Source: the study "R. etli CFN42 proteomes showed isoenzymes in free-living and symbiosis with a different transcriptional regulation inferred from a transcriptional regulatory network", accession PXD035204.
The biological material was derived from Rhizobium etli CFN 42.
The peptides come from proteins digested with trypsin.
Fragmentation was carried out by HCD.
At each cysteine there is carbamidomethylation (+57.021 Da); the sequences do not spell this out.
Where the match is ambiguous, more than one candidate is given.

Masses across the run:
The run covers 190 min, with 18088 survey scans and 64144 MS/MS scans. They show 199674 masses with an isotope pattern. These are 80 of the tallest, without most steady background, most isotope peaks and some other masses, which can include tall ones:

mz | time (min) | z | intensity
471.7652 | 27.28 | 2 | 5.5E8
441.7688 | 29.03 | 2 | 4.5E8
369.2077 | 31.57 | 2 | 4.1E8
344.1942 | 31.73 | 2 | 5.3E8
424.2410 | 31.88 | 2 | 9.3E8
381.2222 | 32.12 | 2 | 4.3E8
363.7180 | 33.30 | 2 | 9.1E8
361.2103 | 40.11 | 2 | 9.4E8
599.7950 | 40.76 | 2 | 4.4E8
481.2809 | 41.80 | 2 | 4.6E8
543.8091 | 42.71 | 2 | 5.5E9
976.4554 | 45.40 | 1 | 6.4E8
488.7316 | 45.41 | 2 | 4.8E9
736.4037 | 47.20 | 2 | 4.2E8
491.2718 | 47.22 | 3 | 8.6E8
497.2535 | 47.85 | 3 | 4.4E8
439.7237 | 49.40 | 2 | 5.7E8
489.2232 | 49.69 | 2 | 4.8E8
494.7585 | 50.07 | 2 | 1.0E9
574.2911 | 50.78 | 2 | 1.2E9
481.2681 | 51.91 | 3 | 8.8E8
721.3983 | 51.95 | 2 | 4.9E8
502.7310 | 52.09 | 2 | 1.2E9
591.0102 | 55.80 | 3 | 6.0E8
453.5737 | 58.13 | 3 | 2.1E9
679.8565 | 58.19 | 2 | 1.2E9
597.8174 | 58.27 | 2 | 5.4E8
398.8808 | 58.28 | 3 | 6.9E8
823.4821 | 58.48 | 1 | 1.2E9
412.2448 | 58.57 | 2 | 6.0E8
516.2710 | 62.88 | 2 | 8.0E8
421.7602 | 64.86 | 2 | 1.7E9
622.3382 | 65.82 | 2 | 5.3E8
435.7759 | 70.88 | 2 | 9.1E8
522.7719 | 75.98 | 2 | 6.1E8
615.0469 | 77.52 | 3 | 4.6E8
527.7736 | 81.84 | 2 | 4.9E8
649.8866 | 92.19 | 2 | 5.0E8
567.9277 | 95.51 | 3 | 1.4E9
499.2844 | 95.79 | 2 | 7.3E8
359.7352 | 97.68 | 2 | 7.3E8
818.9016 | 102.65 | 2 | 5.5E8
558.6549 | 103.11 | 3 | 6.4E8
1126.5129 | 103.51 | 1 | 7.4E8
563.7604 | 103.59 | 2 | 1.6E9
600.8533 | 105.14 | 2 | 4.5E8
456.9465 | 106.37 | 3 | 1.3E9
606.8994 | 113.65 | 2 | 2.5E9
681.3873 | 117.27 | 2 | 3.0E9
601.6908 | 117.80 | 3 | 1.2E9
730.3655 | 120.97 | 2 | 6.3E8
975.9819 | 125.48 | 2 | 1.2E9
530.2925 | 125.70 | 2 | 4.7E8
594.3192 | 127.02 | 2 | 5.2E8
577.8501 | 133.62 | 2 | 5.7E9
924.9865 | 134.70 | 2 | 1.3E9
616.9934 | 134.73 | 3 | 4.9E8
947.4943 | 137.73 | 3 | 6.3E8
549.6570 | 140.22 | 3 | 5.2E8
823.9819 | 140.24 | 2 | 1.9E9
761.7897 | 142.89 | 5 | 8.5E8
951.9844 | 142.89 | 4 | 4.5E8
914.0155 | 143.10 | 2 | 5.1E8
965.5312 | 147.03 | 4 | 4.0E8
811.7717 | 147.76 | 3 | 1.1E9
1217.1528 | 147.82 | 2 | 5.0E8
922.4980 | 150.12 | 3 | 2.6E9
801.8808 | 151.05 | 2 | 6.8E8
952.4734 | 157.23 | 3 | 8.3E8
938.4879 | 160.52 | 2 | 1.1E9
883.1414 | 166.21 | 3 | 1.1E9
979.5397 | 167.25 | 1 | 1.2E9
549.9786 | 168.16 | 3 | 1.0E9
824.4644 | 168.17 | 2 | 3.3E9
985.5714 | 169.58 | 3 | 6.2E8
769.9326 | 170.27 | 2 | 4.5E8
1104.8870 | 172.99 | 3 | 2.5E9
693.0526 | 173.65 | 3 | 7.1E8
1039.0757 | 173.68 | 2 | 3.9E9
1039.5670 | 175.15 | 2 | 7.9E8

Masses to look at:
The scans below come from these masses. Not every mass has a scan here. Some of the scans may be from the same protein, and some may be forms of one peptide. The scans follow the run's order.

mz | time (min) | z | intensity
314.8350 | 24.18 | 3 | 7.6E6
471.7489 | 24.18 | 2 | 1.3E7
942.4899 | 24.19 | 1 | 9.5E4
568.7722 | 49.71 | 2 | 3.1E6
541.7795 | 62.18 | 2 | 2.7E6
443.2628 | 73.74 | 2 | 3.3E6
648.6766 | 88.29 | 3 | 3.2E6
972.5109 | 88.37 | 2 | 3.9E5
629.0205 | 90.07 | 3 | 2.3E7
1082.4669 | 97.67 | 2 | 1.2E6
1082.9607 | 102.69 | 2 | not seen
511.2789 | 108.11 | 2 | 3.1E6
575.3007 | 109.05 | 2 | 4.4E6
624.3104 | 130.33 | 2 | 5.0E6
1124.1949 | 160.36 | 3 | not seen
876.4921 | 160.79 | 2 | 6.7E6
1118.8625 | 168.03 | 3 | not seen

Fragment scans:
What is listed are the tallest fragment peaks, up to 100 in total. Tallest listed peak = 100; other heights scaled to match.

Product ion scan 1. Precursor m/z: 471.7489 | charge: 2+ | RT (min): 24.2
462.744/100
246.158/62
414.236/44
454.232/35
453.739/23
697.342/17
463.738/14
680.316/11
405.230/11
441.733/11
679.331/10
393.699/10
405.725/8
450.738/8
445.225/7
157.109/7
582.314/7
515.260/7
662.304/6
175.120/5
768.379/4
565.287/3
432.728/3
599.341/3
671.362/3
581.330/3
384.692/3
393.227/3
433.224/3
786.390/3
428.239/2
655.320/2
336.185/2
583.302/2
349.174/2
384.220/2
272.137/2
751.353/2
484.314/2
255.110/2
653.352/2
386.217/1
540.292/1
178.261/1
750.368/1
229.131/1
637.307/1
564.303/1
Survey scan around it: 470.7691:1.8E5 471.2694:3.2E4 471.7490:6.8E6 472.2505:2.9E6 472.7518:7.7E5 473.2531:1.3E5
Peak assignments:
175.120	y1 +R
246.158	y2 +A
515.260	y5 +PGD
671.362	y6 +R
336.185	y6++
414.236	y7++ +R
272.137	b2 +DR
428.239	b3 +R
582.314	b5 +PG
697.342	b6 +D
349.174	b6++
768.379	b7 +A
384.692	b7++
157.109	y1-H2O
229.131	y2-NH3
653.352	y6-H2O
405.230	y7-H2O++
405.725	y7-NH3++
255.110	b2-NH3
564.303	b5-H2O
565.287	b5-NH3
679.331	b6-H2O
680.316	b6-NH3
750.368	b7-H2O
751.353	b7-NH3
462.744	parent-H2O++
Sequences that fit:
1. DRRPGDAR | 0.99
Source protein: GTPase Der (der, Q2K5L2)

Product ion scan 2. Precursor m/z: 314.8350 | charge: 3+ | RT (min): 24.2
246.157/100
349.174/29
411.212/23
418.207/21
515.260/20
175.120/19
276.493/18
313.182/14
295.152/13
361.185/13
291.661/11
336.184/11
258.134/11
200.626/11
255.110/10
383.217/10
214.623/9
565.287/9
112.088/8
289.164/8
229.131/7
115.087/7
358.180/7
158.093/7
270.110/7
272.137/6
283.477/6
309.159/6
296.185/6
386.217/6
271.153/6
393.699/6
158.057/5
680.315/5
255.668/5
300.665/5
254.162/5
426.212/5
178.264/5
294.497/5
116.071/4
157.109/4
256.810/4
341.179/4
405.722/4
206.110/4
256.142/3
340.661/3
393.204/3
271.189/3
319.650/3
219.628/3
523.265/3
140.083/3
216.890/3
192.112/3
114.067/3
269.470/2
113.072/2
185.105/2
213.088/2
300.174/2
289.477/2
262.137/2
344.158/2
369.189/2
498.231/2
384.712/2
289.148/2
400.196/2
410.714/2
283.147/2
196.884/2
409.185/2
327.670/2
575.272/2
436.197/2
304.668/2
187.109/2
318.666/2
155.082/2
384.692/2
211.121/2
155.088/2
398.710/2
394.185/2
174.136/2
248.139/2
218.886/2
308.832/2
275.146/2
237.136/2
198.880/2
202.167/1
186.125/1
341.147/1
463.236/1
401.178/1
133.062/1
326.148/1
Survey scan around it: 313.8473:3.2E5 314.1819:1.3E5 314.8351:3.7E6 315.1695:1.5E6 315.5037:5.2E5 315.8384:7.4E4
The same neutral mass as scan 1, at another charge and at about the same time. Shared peaks include that scan's b2, b6++, b7++, y1, y2, y5 and y6++.
Peak assignments:
175.120	y1 +R
246.157	y2 +A
361.185	y3 +D
418.207	y4 +G
515.260	y5 +P
258.134	y5++
336.184	y6++ +R
276.493	y7+++ +R
272.137	b2 +DR
214.623	b3++ +R
291.661	b5++ +PG
349.174	b6++ +D
384.692	b7++ +A
157.109	y1-H2O
158.093	y1-NH3
229.131	y2-NH3
344.158	y3-NH3
400.196	y4-H2O
401.178	y4-NH3
498.231	y5-NH3
327.670	y6-NH3++
405.722	y7-NH3++
255.110	b2-NH3
411.212	b3-NH3
206.110	b3-NH3++
565.287	b5-NH3
283.147	b5-NH3++
680.315	b6-NH3
340.661	b6-NH3++
308.832	parent-H2O+++
309.159	parent-NH3+++
155.082	int PG
254.162	int RP
270.110	int PGD
341.147	int PGDA
426.212	int RPGD
112.088	imm R-NH3
Sequences that fit:
1. DRRPGDAR | 0.98
Source protein: GTPase Der (der, Q2K5L2)

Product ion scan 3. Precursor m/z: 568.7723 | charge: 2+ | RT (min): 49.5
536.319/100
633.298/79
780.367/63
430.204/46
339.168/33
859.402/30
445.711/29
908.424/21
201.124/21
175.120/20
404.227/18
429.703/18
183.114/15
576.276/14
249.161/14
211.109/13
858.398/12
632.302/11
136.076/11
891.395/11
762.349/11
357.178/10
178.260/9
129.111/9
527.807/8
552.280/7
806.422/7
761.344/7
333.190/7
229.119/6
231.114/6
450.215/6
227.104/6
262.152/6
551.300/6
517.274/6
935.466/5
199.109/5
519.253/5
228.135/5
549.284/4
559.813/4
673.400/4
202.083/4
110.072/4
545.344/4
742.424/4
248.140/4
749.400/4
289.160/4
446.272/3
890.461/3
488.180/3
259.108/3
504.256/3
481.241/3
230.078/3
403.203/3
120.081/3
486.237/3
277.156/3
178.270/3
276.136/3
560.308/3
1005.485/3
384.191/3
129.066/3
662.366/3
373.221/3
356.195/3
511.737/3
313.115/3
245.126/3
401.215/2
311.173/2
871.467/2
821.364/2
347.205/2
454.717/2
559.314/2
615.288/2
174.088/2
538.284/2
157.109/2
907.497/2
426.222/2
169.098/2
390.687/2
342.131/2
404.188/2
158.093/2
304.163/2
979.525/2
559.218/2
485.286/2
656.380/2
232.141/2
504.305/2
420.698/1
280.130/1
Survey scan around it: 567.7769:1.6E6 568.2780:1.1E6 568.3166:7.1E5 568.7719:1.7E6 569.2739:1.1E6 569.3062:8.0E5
Peak assignments:
175.120	y1 +R
262.152	y2 +S
333.190	y3 +A
404.227	y4 +A
519.253	y5 +D
576.276	y6 +G
633.298	y7 +G
780.367	y8 +F
390.687	y8++
908.424	y9 +Q
454.717	y9++
504.256	y10++ +V
229.119	b2 +EV
357.178	b3 +Q
157.109	y1-H2O
158.093	y1-NH3
245.126	y2-NH3
280.130	y6-NH3++
615.288	y7-H2O
762.349	y8-H2O
891.395	y9-NH3
445.711	y9-H2O++
211.109	b2-H2O
339.168	b3-H2O
486.237	b4-H2O
201.124	a2
228.135	int VQ
230.078	int GGD
248.140	int QF-CO
276.136	int QF
120.081	imm F
Sequences that fit:
1. EVQFGGDAASR | 0.99
Source protein: Outer membrane protein, protective antigen (RHE_CH03848, Q2K3J1)

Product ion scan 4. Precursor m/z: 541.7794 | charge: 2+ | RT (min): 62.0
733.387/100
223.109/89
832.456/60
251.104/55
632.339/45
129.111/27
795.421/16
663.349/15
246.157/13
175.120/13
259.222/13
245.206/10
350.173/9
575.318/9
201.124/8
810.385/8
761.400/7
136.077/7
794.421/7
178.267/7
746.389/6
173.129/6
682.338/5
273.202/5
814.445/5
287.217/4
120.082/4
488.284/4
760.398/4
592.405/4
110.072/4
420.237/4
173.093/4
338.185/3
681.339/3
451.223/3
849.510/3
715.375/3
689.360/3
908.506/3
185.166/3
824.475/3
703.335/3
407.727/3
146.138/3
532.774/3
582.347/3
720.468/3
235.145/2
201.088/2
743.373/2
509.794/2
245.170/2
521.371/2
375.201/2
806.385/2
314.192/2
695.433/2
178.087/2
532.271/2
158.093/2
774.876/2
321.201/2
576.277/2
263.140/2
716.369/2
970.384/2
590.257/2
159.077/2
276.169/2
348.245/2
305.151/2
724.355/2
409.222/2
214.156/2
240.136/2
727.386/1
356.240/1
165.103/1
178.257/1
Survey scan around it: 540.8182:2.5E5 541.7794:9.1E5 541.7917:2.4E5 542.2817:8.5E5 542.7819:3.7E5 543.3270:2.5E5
Peak assignments:
175.120	y1 +R
246.157	y2 +A
375.201	y3 +E
488.284	y4 +L
575.318	y5 +S
632.339	y6 +G
733.387	y7 +T
832.456	y8 +V
251.104	b2 +SY
350.173	b3 +V
451.223	b4 +T
158.093	y1-NH3
715.375	y7-H2O
814.445	y8-H2O
407.727	y8-H2O++
223.109	a2
532.774	parent-H2O++
159.077	int TG
173.093	int EA-CO
173.129	int VT-CO
201.088	int EA
201.124	int VT
235.145	int YV-CO
263.140	int YV
136.077	imm Y
Sequences that fit:
1. SYVTGSLEAR | 0.99
Source protein: Outer membrane protein, protective antigen (RHE_CH03848, Q2K3J1)

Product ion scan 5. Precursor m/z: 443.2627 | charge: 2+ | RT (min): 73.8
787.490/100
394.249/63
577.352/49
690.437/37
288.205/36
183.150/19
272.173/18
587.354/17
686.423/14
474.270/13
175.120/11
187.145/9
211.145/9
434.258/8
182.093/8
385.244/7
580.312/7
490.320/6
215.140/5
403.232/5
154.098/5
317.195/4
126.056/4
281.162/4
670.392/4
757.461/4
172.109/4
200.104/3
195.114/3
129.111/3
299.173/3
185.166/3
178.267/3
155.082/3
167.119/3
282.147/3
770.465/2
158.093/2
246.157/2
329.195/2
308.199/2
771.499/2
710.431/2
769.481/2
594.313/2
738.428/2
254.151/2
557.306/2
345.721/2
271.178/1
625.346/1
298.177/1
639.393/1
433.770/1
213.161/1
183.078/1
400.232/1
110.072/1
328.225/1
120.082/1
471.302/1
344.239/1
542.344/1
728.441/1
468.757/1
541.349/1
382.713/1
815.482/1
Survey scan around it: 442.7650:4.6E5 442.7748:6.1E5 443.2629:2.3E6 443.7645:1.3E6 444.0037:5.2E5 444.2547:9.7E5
Peak assignments:
175.120	y1 +R
288.205	y2 +L
403.232	y3 +D
474.270	y4 +A
587.354	y5 +L
686.423	y6 +V
757.461	y7 +A
200.104	b2 +QA
299.173	b3 +V
158.093	y1-NH3
182.093	b2-H2O
183.078	b2-NH3
281.162	b3-H2O
282.147	b3-NH3
394.249	b4-H2O
580.312	b6-H2O
172.109	a2
271.178	a3
434.258	parent-H2O++
Sequences that fit:
1. QAVLADLR | 0.99
Source protein: GTPase Der (der, Q2K5L2)
Further peaks fit a co-eluting peptide: GSNRPLLVTAGLGHAPGR, charge 4, m/z 444.00; its peaks: y3 329.195, y4 400.232, y6 594.313, b6 625.346, b7 738.428

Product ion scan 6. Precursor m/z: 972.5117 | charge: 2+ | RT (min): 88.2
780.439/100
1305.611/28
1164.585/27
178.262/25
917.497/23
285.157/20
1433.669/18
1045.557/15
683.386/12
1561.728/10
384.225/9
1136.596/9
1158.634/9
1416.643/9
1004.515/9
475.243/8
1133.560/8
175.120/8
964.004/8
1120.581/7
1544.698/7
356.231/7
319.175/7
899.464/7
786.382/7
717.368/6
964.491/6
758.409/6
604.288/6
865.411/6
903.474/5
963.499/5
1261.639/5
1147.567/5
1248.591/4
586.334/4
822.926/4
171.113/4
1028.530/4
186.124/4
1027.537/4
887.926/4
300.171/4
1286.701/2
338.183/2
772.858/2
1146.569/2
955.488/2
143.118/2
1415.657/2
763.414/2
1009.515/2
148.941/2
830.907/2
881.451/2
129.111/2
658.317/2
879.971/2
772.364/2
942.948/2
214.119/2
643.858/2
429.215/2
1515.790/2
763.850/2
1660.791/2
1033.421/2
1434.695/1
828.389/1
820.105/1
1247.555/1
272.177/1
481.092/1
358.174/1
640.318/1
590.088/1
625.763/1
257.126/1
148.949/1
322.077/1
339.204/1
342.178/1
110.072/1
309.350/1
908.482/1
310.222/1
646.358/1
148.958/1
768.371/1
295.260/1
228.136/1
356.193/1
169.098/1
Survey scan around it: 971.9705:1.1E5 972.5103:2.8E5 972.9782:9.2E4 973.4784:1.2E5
Peak assignments:
175.120	y1 +R
319.175	y3 +SG
586.334	y6 +PAV
683.386	y7 +P
780.439	y8 +P
917.497	y9 +H
1045.557	y10 +Q
1158.634	y11 +I
1286.701	y12 +Q
643.858	y12++
758.409	y14++ +TQ
822.926	y15++ +E
300.171	b2 +WL
429.215	b3 +E
658.317	b5 +TQ
786.382	b6 +Q
899.464	b7 +I
1164.585	b9 +QH
1261.639	b10 +P
763.414	y8-NH3
1028.530	y10-NH3
640.318	b5-H2O
768.371	b6-H2O
881.451	b7-H2O
1009.515	b8-H2O
1146.569	b9-H2O
1147.567	b9-NH3
272.177	a2
1136.596	a9
963.499	parent-H2O++
964.004	parent-NH3++
169.098	int PA
257.126	int QQ
358.174	int TQQ
110.072	imm H
Sequences that fit:
1. WLETQQIQHPPPAVSGR | 0.98
Source protein: GTPase Der (der, Q2K5L2)
Further peaks fit a co-eluting peptide: AVNVQQGDETSVLEHYR, charge 2, m/z 972.98; its peaks: b2 171.113, b3 285.157, y2 338.183, b4 384.225, y3 475.243, y4 604.288, y5 717.368, y7 903.474, y8 1004.515, y9 1133.560, y10 1248.591, y11 1305.611, y12 1433.669, y13 1561.728, y14 1660.791

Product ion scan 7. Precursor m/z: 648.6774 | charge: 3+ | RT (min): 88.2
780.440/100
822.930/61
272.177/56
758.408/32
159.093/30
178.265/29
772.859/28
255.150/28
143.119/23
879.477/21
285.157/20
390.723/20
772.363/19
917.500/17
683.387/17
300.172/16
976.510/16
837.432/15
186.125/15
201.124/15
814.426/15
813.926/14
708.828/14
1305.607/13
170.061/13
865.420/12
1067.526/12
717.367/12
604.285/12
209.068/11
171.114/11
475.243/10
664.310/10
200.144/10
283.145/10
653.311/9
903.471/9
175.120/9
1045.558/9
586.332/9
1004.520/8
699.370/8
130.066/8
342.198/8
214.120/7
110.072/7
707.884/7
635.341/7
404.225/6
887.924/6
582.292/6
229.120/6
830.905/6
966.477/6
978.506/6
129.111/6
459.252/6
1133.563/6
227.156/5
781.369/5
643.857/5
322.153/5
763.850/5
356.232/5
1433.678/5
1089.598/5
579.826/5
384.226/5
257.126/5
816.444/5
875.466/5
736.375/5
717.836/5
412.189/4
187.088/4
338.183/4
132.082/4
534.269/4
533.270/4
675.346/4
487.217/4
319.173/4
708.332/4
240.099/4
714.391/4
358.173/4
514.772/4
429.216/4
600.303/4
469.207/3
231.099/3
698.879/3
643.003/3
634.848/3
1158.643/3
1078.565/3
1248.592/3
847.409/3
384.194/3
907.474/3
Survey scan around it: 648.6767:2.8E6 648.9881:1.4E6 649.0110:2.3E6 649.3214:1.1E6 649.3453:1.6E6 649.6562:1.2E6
Same neutral mass as scan 6, in a different charge state and at about the same time. Recurring here: that scan's y7, y8, y9, y10, y11, y12++, y14++ and y15++.
Peak assignments:
175.120	y1 +R
319.173	y3 +SG
586.332	y6 +PAV
683.387	y7 +P
342.198	y7++
780.440	y8 +P
390.723	y8++
917.500	y9 +H
459.252	y9++
1045.558	y10 +Q
1158.643	y11 +I
579.826	y11++
643.857	y12++ +Q
707.884	y13++ +Q
758.408	y14++ +T
822.930	y15++ +E
879.477	y16++ +L
300.172	b2 +WL
429.216	b3 +E
285.157	y6-NH3++
514.772	y10-NH3++
634.848	y12-H2O++
635.341	y12-NH3++
698.879	y13-H2O++
699.370	y13-NH3++
813.926	y15-H2O++
272.177	a2
643.003	parent-NH3+++
143.119	int AV-CO
171.114	int AV
231.099	int ET
257.126	int QQ
358.173	int TQQ
487.217	int ETQQ
110.072	imm H
159.093	imm W
814.426	y15-H2O++ isotope
Sequences that fit:
1. WLETQQIQHPPPAVSGR | 0.99
Source protein: GTPase Der (der, Q2K5L2)

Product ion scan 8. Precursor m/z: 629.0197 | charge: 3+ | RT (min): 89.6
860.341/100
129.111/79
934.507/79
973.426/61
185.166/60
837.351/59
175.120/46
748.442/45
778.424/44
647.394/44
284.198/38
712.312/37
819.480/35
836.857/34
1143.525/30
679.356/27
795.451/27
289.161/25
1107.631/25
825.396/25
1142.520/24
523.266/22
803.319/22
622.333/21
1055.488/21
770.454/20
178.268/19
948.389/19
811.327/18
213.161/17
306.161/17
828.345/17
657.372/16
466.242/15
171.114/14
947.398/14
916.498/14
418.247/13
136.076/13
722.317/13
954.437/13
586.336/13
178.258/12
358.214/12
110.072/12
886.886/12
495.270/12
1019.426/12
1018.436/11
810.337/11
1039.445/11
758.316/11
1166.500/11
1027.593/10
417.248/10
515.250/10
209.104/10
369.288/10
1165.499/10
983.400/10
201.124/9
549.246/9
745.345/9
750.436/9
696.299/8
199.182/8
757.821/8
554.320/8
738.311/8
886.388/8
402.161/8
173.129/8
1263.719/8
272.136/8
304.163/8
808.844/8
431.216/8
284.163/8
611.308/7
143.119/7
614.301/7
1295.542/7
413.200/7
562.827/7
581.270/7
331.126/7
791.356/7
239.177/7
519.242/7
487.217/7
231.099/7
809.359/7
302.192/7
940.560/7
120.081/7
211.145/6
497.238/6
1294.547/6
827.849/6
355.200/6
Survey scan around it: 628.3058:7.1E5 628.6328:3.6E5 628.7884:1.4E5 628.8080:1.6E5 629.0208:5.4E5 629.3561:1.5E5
Peak assignments: none
Sequences that fit: not identified

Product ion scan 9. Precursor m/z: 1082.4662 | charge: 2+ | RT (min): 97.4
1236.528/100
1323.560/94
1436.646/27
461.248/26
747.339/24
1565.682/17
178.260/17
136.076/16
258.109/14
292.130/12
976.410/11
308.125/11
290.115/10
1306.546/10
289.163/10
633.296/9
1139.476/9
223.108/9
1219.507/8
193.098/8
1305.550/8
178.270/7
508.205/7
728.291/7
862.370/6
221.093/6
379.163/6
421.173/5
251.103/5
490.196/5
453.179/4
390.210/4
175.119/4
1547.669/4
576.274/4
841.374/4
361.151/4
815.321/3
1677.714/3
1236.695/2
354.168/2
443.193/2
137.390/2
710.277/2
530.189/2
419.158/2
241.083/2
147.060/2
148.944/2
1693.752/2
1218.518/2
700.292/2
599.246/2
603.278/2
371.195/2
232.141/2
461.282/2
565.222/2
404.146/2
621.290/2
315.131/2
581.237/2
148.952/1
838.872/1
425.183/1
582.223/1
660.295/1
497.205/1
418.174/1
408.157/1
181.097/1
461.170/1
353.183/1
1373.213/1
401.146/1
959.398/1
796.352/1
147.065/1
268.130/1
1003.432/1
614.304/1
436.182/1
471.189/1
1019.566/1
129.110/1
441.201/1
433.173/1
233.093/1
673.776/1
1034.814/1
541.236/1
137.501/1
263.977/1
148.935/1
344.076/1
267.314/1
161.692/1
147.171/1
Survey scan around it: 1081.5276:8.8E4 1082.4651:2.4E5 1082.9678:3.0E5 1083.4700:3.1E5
Peak assignments:
175.119	y1 +R
232.141	y2 +G
289.163	y3 +G
390.210	y4 +T
461.248	y5 +A
576.274	y6 +D
633.296	y7 +G
747.339	y8 +N
862.370	y9 +D
976.410	y10 +N
1139.476	y11 +Y
1236.528	y12 +P
1323.560	y13 +S
1436.646	y14 +I
1565.682	y15 +E
1693.752	y16 +Q
221.093	b2 +GY
308.125	b3 +S
471.189	b4 +Y
599.246	b5 +Q
728.291	b6 +E
841.374	b7 +I
1218.518	y12-H2O
1219.507	y12-NH3
1305.550	y13-H2O
1547.669	y15-H2O
290.115	b3-H2O
453.179	b4-H2O
581.237	b5-H2O
582.223	b5-NH3
710.277	b6-H2O
193.098	a2
443.193	a4
700.292	a6
223.108	int YS-CO
233.093	int YS-H2O
251.103	int YS
258.109	int QE
292.130	int YQ
353.183	int QEI-H2O
361.151	int SYQ-H2O
371.195	int QEI
379.163	int SYQ
401.146	int NDNG
421.173	int YQE
490.196	int PYND
508.205	int SYQE
136.076	imm Y
1306.546	y13-H2O isotope
Sequences that fit:
1. GYSYQEISPYNDNGDATGGR | 0.99
Source protein: Outer membrane protein, protective antigen (RHE_CH03848, Q2K3J1)

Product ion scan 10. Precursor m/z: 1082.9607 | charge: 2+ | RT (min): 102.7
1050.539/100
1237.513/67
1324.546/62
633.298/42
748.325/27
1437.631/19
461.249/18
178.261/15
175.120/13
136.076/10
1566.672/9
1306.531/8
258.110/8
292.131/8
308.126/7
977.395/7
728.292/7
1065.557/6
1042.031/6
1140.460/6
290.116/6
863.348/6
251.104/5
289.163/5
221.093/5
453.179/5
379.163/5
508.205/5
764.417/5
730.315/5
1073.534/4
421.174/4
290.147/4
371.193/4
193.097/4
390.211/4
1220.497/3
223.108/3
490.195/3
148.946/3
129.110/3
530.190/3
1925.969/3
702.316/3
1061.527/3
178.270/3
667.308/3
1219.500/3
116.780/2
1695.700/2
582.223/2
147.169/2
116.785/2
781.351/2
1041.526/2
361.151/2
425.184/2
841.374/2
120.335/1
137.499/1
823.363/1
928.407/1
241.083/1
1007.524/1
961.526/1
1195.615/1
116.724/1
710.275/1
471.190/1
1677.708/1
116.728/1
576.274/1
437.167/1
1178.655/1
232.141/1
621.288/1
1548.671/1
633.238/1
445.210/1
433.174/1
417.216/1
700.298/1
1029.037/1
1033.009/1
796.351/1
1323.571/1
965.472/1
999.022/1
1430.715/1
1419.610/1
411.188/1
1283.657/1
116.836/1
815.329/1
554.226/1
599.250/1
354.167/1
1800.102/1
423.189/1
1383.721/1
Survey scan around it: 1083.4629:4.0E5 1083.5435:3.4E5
Relative to scan 9, the neutral mass is about 0.99 Da heavier. Shared peaks include that scan's b7, y1, y2, y3, y4, y5, y6 and y7. Shifted by that mass: scan 9's y8 to 748.325, y9 to 863.348, y10 to 977.395, y11 to 1140.460, y12 to 1237.513.
Peak assignments:
175.120	y1 +R
232.141	y2 +G
289.163	y3 +G
390.211	y4 +T
461.249	y5 +A
576.274	y6 +D
633.298	y7 +G
748.325	y8 +N[Deamidated]
863.348	y9 +D
977.395	y10 +N
1140.460	y11 +Y
1237.513	y12 +P
1324.546	y13 +S
1437.631	y14 +I
1566.672	y15 +E
221.093	b2 +GY
308.126	b3 +S
471.190	b4 +Y
599.250	b5 +Q
728.292	b6 +E
841.374	b7 +I
928.407	b8 +S
730.315	y8-H2O
1219.500	y12-H2O
1220.497	y12-NH3
1306.531	y13-H2O
1419.610	y14-H2O
1548.671	y15-H2O
1677.708	y16-NH3
290.116	b3-H2O
453.179	b4-H2O
582.223	b5-NH3
710.275	b6-H2O
823.363	b7-H2O
193.097	a2
700.298	a6
223.108	int YS-CO
251.104	int YS
258.110	int QE
292.131	int YQ
361.151	int SYQ-H2O
371.193	int QEI
379.163	int SYQ
421.174	int YQE
490.195	int PYND
508.205	int SYQE
136.076	imm Y
Sequences that fit:
1. GYSYQEISPYNDN[Deamidated]GDATGGR | 0.99
Source protein: Outer membrane protein, protective antigen (RHE_CH03848, Q2K3J1)

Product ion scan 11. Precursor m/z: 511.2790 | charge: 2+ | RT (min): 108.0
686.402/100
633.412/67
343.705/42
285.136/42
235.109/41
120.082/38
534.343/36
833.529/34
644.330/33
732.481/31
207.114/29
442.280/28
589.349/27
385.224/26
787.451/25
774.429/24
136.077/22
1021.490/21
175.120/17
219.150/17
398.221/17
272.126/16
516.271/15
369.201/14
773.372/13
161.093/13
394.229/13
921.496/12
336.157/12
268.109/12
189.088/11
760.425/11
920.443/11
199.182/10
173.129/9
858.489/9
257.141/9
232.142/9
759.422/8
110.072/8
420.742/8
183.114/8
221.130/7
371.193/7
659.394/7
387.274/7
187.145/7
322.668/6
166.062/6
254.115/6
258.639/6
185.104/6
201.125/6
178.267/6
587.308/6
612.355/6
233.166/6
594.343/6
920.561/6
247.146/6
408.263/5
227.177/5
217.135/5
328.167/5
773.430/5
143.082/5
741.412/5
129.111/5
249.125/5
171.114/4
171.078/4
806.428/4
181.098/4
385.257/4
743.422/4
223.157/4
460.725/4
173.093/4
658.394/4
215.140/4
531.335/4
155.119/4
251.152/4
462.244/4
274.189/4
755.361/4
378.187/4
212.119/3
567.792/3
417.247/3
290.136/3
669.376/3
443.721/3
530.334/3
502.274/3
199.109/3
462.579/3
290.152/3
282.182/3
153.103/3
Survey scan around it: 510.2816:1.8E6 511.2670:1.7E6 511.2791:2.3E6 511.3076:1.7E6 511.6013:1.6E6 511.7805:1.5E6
Peak assignments:
175.120	y1 +R
385.257	y3 +PL
442.280	y4 +G
589.349	y5 +F
686.402	y6 +P
343.705	y6++
787.451	y7 +T
394.229	y7++
858.489	y8 +A
235.109	b2 +YA
336.157	b3 +T
669.376	y6-NH3
385.224	y7-H2O++
420.742	y8-H2O++
207.114	a2
502.274	parent-H2O++
120.082	imm F
136.077	imm Y
Sequences that fit:
1. YATPFGPLR | 0.99
Source protein: Outer membrane protein, protective antigen (RHE_CH03848, Q2K3J1)
Further peaks fit a co-eluting peptide: FHIITFEGAFHGR, charge 3, m/z 511.27; its peaks: y2 232.142, b2 285.136, y3 369.201, b3 398.221, y4 516.271, y5 587.308, b5 612.355, y6 644.330, b6 759.422, y7 773.372, y8 920.443, y9 1021.490

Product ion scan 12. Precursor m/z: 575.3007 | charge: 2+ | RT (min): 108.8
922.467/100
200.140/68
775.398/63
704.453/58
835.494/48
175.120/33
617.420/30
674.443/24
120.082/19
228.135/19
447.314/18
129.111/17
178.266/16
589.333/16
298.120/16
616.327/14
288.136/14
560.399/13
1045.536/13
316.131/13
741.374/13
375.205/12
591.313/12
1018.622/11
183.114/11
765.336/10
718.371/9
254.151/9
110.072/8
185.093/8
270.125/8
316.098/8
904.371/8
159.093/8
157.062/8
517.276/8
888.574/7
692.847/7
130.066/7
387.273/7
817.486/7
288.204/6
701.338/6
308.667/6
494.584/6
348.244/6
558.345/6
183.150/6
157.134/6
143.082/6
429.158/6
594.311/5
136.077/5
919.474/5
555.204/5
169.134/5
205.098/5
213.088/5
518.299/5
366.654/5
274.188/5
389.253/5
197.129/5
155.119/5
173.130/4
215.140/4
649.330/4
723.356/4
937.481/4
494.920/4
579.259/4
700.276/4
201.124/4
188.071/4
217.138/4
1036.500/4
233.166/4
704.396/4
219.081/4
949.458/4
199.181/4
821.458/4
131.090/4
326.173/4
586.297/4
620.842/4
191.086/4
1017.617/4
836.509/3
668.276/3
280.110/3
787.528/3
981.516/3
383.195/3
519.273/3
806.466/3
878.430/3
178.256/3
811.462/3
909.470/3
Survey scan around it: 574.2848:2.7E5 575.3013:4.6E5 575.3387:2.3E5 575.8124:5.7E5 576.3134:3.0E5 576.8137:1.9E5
Peak assignments:
175.120	y1 +R
288.204	y2 +L
389.253	y3 +T
518.299	y4 +E
589.333	y5 +A
718.371	y6 +E
775.398	y7 +G
922.467	y8 +F
228.135	b2 +NL
375.205	b3 +F
200.140	a2
120.082	imm F
Sequences that fit:
1. NLFGEAETLR | 0.99
Source protein: Outer membrane protein, protective antigen (RHE_CH03848, Q2K3J1)

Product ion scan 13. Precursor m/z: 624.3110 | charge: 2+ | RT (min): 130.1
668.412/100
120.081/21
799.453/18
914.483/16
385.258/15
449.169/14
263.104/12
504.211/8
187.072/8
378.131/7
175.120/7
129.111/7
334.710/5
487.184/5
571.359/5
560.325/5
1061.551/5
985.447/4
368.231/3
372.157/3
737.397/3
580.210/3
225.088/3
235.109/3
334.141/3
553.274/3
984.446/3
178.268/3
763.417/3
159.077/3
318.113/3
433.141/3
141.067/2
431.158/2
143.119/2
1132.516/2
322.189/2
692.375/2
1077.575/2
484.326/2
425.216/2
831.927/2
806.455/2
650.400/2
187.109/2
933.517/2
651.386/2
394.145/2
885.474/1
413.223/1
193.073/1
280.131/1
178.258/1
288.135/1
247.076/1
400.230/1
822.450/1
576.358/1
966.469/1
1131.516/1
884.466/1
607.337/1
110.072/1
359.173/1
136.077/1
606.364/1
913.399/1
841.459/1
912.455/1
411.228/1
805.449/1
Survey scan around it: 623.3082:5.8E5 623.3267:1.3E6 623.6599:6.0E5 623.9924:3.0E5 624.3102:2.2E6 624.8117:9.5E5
Peak assignments:
175.120	y1 +R
385.258	y3 +PI
484.326	y4 +V
571.359	y5 +S
668.412	y6 +P
334.710	y6++
799.453	y7 +M
400.230	y7++
914.483	y8 +D
1061.551	y9 +F
187.072	b2 +AD
334.141	b3 +F
449.169	b4 +D
580.210	b5 +M
368.231	y3-NH3
650.400	y6-H2O
651.386	y6-NH3
431.158	b4-H2O
159.077	a2
187.109	int SV
235.109	int DF-CO
247.076	int DM
263.104	int DF
378.131	int DFD
394.145	int FDM
120.081	imm F
Sequences that fit:
1. ADFDMPSVPIR | 0.99
Source protein: GTPase Der (der, Q2K5L2)

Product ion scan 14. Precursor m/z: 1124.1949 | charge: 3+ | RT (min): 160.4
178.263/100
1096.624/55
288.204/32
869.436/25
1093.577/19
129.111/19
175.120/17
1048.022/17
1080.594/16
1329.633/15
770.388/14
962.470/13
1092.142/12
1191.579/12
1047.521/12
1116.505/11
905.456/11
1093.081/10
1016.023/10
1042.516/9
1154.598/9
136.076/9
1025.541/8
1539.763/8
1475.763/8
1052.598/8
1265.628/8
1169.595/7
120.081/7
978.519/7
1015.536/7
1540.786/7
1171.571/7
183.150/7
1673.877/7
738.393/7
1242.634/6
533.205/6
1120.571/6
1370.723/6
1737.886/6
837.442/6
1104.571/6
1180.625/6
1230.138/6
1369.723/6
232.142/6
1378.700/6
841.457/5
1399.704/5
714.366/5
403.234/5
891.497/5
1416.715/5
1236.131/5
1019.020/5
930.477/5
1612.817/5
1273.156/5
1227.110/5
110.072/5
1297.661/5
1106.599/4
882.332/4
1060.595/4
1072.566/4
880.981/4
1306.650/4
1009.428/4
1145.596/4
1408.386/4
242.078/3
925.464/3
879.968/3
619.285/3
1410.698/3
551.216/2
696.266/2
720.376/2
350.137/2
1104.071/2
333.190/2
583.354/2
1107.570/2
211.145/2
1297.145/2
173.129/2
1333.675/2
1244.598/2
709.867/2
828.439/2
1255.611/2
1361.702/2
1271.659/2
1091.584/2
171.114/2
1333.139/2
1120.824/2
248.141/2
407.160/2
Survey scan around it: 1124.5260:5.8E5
Peak assignments:
175.120	y1 +R
288.204	y2 +L
403.234	y3 +D
720.376	y6 +GM[Oxidation]L
905.456	y8 +GQ
1042.516	y9 +H
1171.571	y10 +E
1329.633	y12 +SA
1539.763	y14 +PI
770.388	y14++
1737.886	y16 +PT
869.436	y16++
962.470	y18++ +GE
1019.020	y19++ +L
1047.521	y20++ +G
1104.071	y21++ +L
1154.598	y22++ +T
1236.131	y23++ +Y
1271.659	y24++ +A
1410.698	y26++ +YD
551.216	b6
841.457	y8-CH4SO
978.519	y9-CH4SO
1265.628	y12-CH4SO
1475.763	y14-CH4SO
738.393	y14-CH4SO++
1673.877	y16-CH4SO
837.442	y16-CH4SO++
925.464	y17-NH3++
930.477	y18-CH4SO++
1145.596	y22-H2O++
1227.110	y23-H2O++
1378.700	y26-CH4SO++
242.078	b3-H2O
533.205	b6-H2O
696.266	b7-H2O
882.332	b9-H2O
350.137	int YDA
407.160	int DSGF
110.072	imm H
120.081	imm F
136.076	imm Y
1048.022	y20++ isotope
1104.571	y21++ isotope
Sequences that fit:
1. GSDSGFYDAYTLGLGEPTPISAEHGQGM[Oxidation]LDLR | 0.50
2. GSDSGFYDAYTLGLGEPTPISAEHGQGM[Oxidation]IDLR | 0.50
Leucine and isoleucine cannot be told apart here.
Source protein: GTPase Der (der, Q2K5L2)

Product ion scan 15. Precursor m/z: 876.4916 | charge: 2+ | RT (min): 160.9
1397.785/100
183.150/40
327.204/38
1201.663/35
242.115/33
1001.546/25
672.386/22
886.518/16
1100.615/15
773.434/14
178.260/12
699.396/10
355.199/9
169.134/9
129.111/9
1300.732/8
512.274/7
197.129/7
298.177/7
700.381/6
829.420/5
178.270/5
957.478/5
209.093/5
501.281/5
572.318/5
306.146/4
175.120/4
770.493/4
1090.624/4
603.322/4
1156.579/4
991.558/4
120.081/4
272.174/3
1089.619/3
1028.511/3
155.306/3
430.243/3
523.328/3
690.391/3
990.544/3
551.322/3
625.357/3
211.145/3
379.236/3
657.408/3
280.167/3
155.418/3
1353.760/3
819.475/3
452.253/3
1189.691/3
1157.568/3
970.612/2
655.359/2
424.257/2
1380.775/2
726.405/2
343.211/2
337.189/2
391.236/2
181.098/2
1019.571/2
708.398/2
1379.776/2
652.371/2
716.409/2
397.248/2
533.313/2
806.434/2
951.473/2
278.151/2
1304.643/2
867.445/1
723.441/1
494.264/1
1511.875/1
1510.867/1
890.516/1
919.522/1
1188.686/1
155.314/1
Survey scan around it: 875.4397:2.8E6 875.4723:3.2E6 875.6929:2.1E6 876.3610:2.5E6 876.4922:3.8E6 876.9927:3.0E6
Peak assignments:
175.120	y1 +R
672.386	y6
773.434	y7 +T
886.518	y8 +I
1001.546	y9 +D
501.281	y9++
1100.615	y10 +V
1201.663	y11 +T
1300.732	y12 +V
1397.785	y13 +P
699.396	y13++
1510.867	y14 +I
242.115	b3 +SGP
355.199	b4 +I
452.253	b5 +P
551.322	b6 +V
652.371	b7 +T
655.359	y6-NH3
1379.776	y13-H2O
690.391	y13-H2O++
337.189	b4-H2O
533.313	b6-H2O
327.204	a4
424.257	a5
523.328	a6
169.134	int PV-CO
183.150	int PI-CO
197.129	int PV
211.145	int PI
280.167	int PVT-H2O
298.177	int PVT
397.248	int PVTV
512.274	int PVTVD
625.357	int PVTVDI
120.081	imm F
1380.775	y13-H2O isotope
1511.875	y14 isotope
Sequences that fit:
1. SGPIPVTVDITPGPVFR | 0.99
Source protein: Outer membrane protein, protective antigen (RHE_CH03848, Q2K3J1)

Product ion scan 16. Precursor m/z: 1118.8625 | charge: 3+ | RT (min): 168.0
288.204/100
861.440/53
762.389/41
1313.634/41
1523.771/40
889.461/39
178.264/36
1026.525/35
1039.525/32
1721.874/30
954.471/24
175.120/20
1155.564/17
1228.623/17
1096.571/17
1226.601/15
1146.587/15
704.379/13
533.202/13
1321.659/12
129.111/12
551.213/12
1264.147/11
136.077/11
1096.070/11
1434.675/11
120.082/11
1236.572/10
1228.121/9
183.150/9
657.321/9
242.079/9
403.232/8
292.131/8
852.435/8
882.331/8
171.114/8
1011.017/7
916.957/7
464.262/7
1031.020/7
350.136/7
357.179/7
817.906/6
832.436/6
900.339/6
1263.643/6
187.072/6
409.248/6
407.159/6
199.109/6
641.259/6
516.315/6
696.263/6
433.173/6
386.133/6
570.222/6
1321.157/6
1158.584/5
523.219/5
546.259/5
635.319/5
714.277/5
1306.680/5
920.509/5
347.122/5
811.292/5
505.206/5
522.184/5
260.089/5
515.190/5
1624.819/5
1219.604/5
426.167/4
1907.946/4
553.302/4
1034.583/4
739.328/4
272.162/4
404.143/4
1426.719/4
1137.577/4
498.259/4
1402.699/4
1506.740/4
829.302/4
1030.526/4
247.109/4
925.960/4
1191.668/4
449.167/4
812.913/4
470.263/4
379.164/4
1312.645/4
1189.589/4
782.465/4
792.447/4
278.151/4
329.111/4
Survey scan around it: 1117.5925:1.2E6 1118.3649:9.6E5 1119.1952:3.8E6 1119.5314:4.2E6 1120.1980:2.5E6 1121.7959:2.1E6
Peak assignments:
175.120	y1 +R
288.204	y2 +L
403.232	y3 +D
516.315	y4 +L
704.379	y6 +GM
832.436	y7 +Q
889.461	y8 +G
1026.525	y9 +H
1155.564	y10 +E
1226.601	y11 +A
1313.634	y12 +S
657.321	y12++
1426.719	y13 +I
1523.771	y14 +P
762.389	y14++
1624.819	y15 +T
812.913	y15++
1721.874	y16 +P
861.440	y16++
925.960	y17++ +E
1907.946	y18 +G
954.471	y18++
1011.017	y19++ +L
1039.525	y20++ +G
1096.070	y21++ +L
1146.587	y22++ +T
1228.121	y23++ +Y
1263.643	y24++ +A
1321.157	y25++ +D
1402.699	y26++ +Y
260.089	b3 +GSD
347.122	b4 +S
404.143	b5 +G
551.213	b6 +F
714.277	b7 +Y
829.302	b8 +D
900.339	b9 +A
1506.740	y14-NH3
852.435	y16-H2O++
916.957	y17-H2O++
1030.526	y20-H2O++
1031.020	y20-NH3++
1137.577	y22-H2O++
1219.604	y23-NH3++
1312.645	y25-NH3++
242.079	b3-H2O
329.111	b4-H2O
386.133	b5-H2O
533.202	b6-H2O
696.263	b7-H2O
811.292	b8-H2O
882.331	b9-H2O
523.219	a6
171.114	int LG
187.072	int DA
199.109	int PT
272.162	int TLG
292.131	int SGF
350.136	int YDA
357.179	int GLGE
407.159	int DSGF
409.248	int PTPI
426.167	int FYD
498.259	int PISAE
635.319	int PISAEH
120.082	imm F
136.077	imm Y
1096.571	y21++ isotope
1228.623	y23++ isotope
1264.147	y24++ isotope
1321.659	y25++ isotope
Sequences that fit:
1. GSDSGFYDAYTLGLGEPTPISAEHGQGMLDLR | 0.50
2. GSDSGFYDAYTLGLGEPTPISAEHGQGMIDLR | 0.50
Leucine and isoleucine cannot be told apart here.
Source protein: GTPase Der (der, Q2K5L2)

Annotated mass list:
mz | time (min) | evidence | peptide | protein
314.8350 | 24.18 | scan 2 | DRRPGDAR | der
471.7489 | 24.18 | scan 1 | DRRPGDAR | der
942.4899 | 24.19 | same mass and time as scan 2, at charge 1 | DRRPGDAR | der
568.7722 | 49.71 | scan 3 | EVQFGGDAASR | Outer membrane protein, protective antigen (Q2K3J1)
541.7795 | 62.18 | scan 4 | SYVTGSLEAR | Outer membrane protein, protective antigen (Q2K3J1)
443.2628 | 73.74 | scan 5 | QAVLADLR | der
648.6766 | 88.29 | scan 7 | WLETQQIQHPPPAVSGR | der
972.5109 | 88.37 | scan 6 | WLETQQIQHPPPAVSGR | der
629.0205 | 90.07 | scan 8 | unassigned | -
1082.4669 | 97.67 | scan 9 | GYSYQEISPYNDNGDATGGR | Outer membrane protein, protective antigen (Q2K3J1)
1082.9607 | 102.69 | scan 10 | GYSYQEISPYNDN[Deamidated]GDATGGR | Outer membrane protein, protective antigen (Q2K3J1)
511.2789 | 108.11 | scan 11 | YATPFGPLR | Outer membrane protein, protective antigen (Q2K3J1)
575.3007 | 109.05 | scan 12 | NLFGEAETLR | Outer membrane protein, protective antigen (Q2K3J1)
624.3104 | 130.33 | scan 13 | ADFDMPSVPIR | der
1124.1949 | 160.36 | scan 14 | GSDSGFYDAYTLGLGEPTPISAEHGQGM[Oxidation]LDLR (I or L uncertain) | der
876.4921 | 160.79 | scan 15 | SGPIPVTVDITPGPVFR | Outer membrane protein, protective antigen (Q2K3J1)
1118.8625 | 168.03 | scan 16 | GSDSGFYDAYTLGLGEPTPISAEHGQGMLDLR (I or L uncertain) | der

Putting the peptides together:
- Scans 1, 2, 5, 6, 7, 13, 14 and 16: 5 peptides of GTPase Der (der, Q2K5L2). These scans cover residues 39-46, 125-156, 330-337, 389-405 and 446-456 of its 473 residues.
- Scans 3, 4, 9, 10, 11, 12 and 15: 6 peptides of Outer membrane protein, protective antigen (RHE_CH03848, Q2K3J1). These scans cover residues 128-144, 147-157, 323-332, 521-550 and 589-597 of its 623 residues.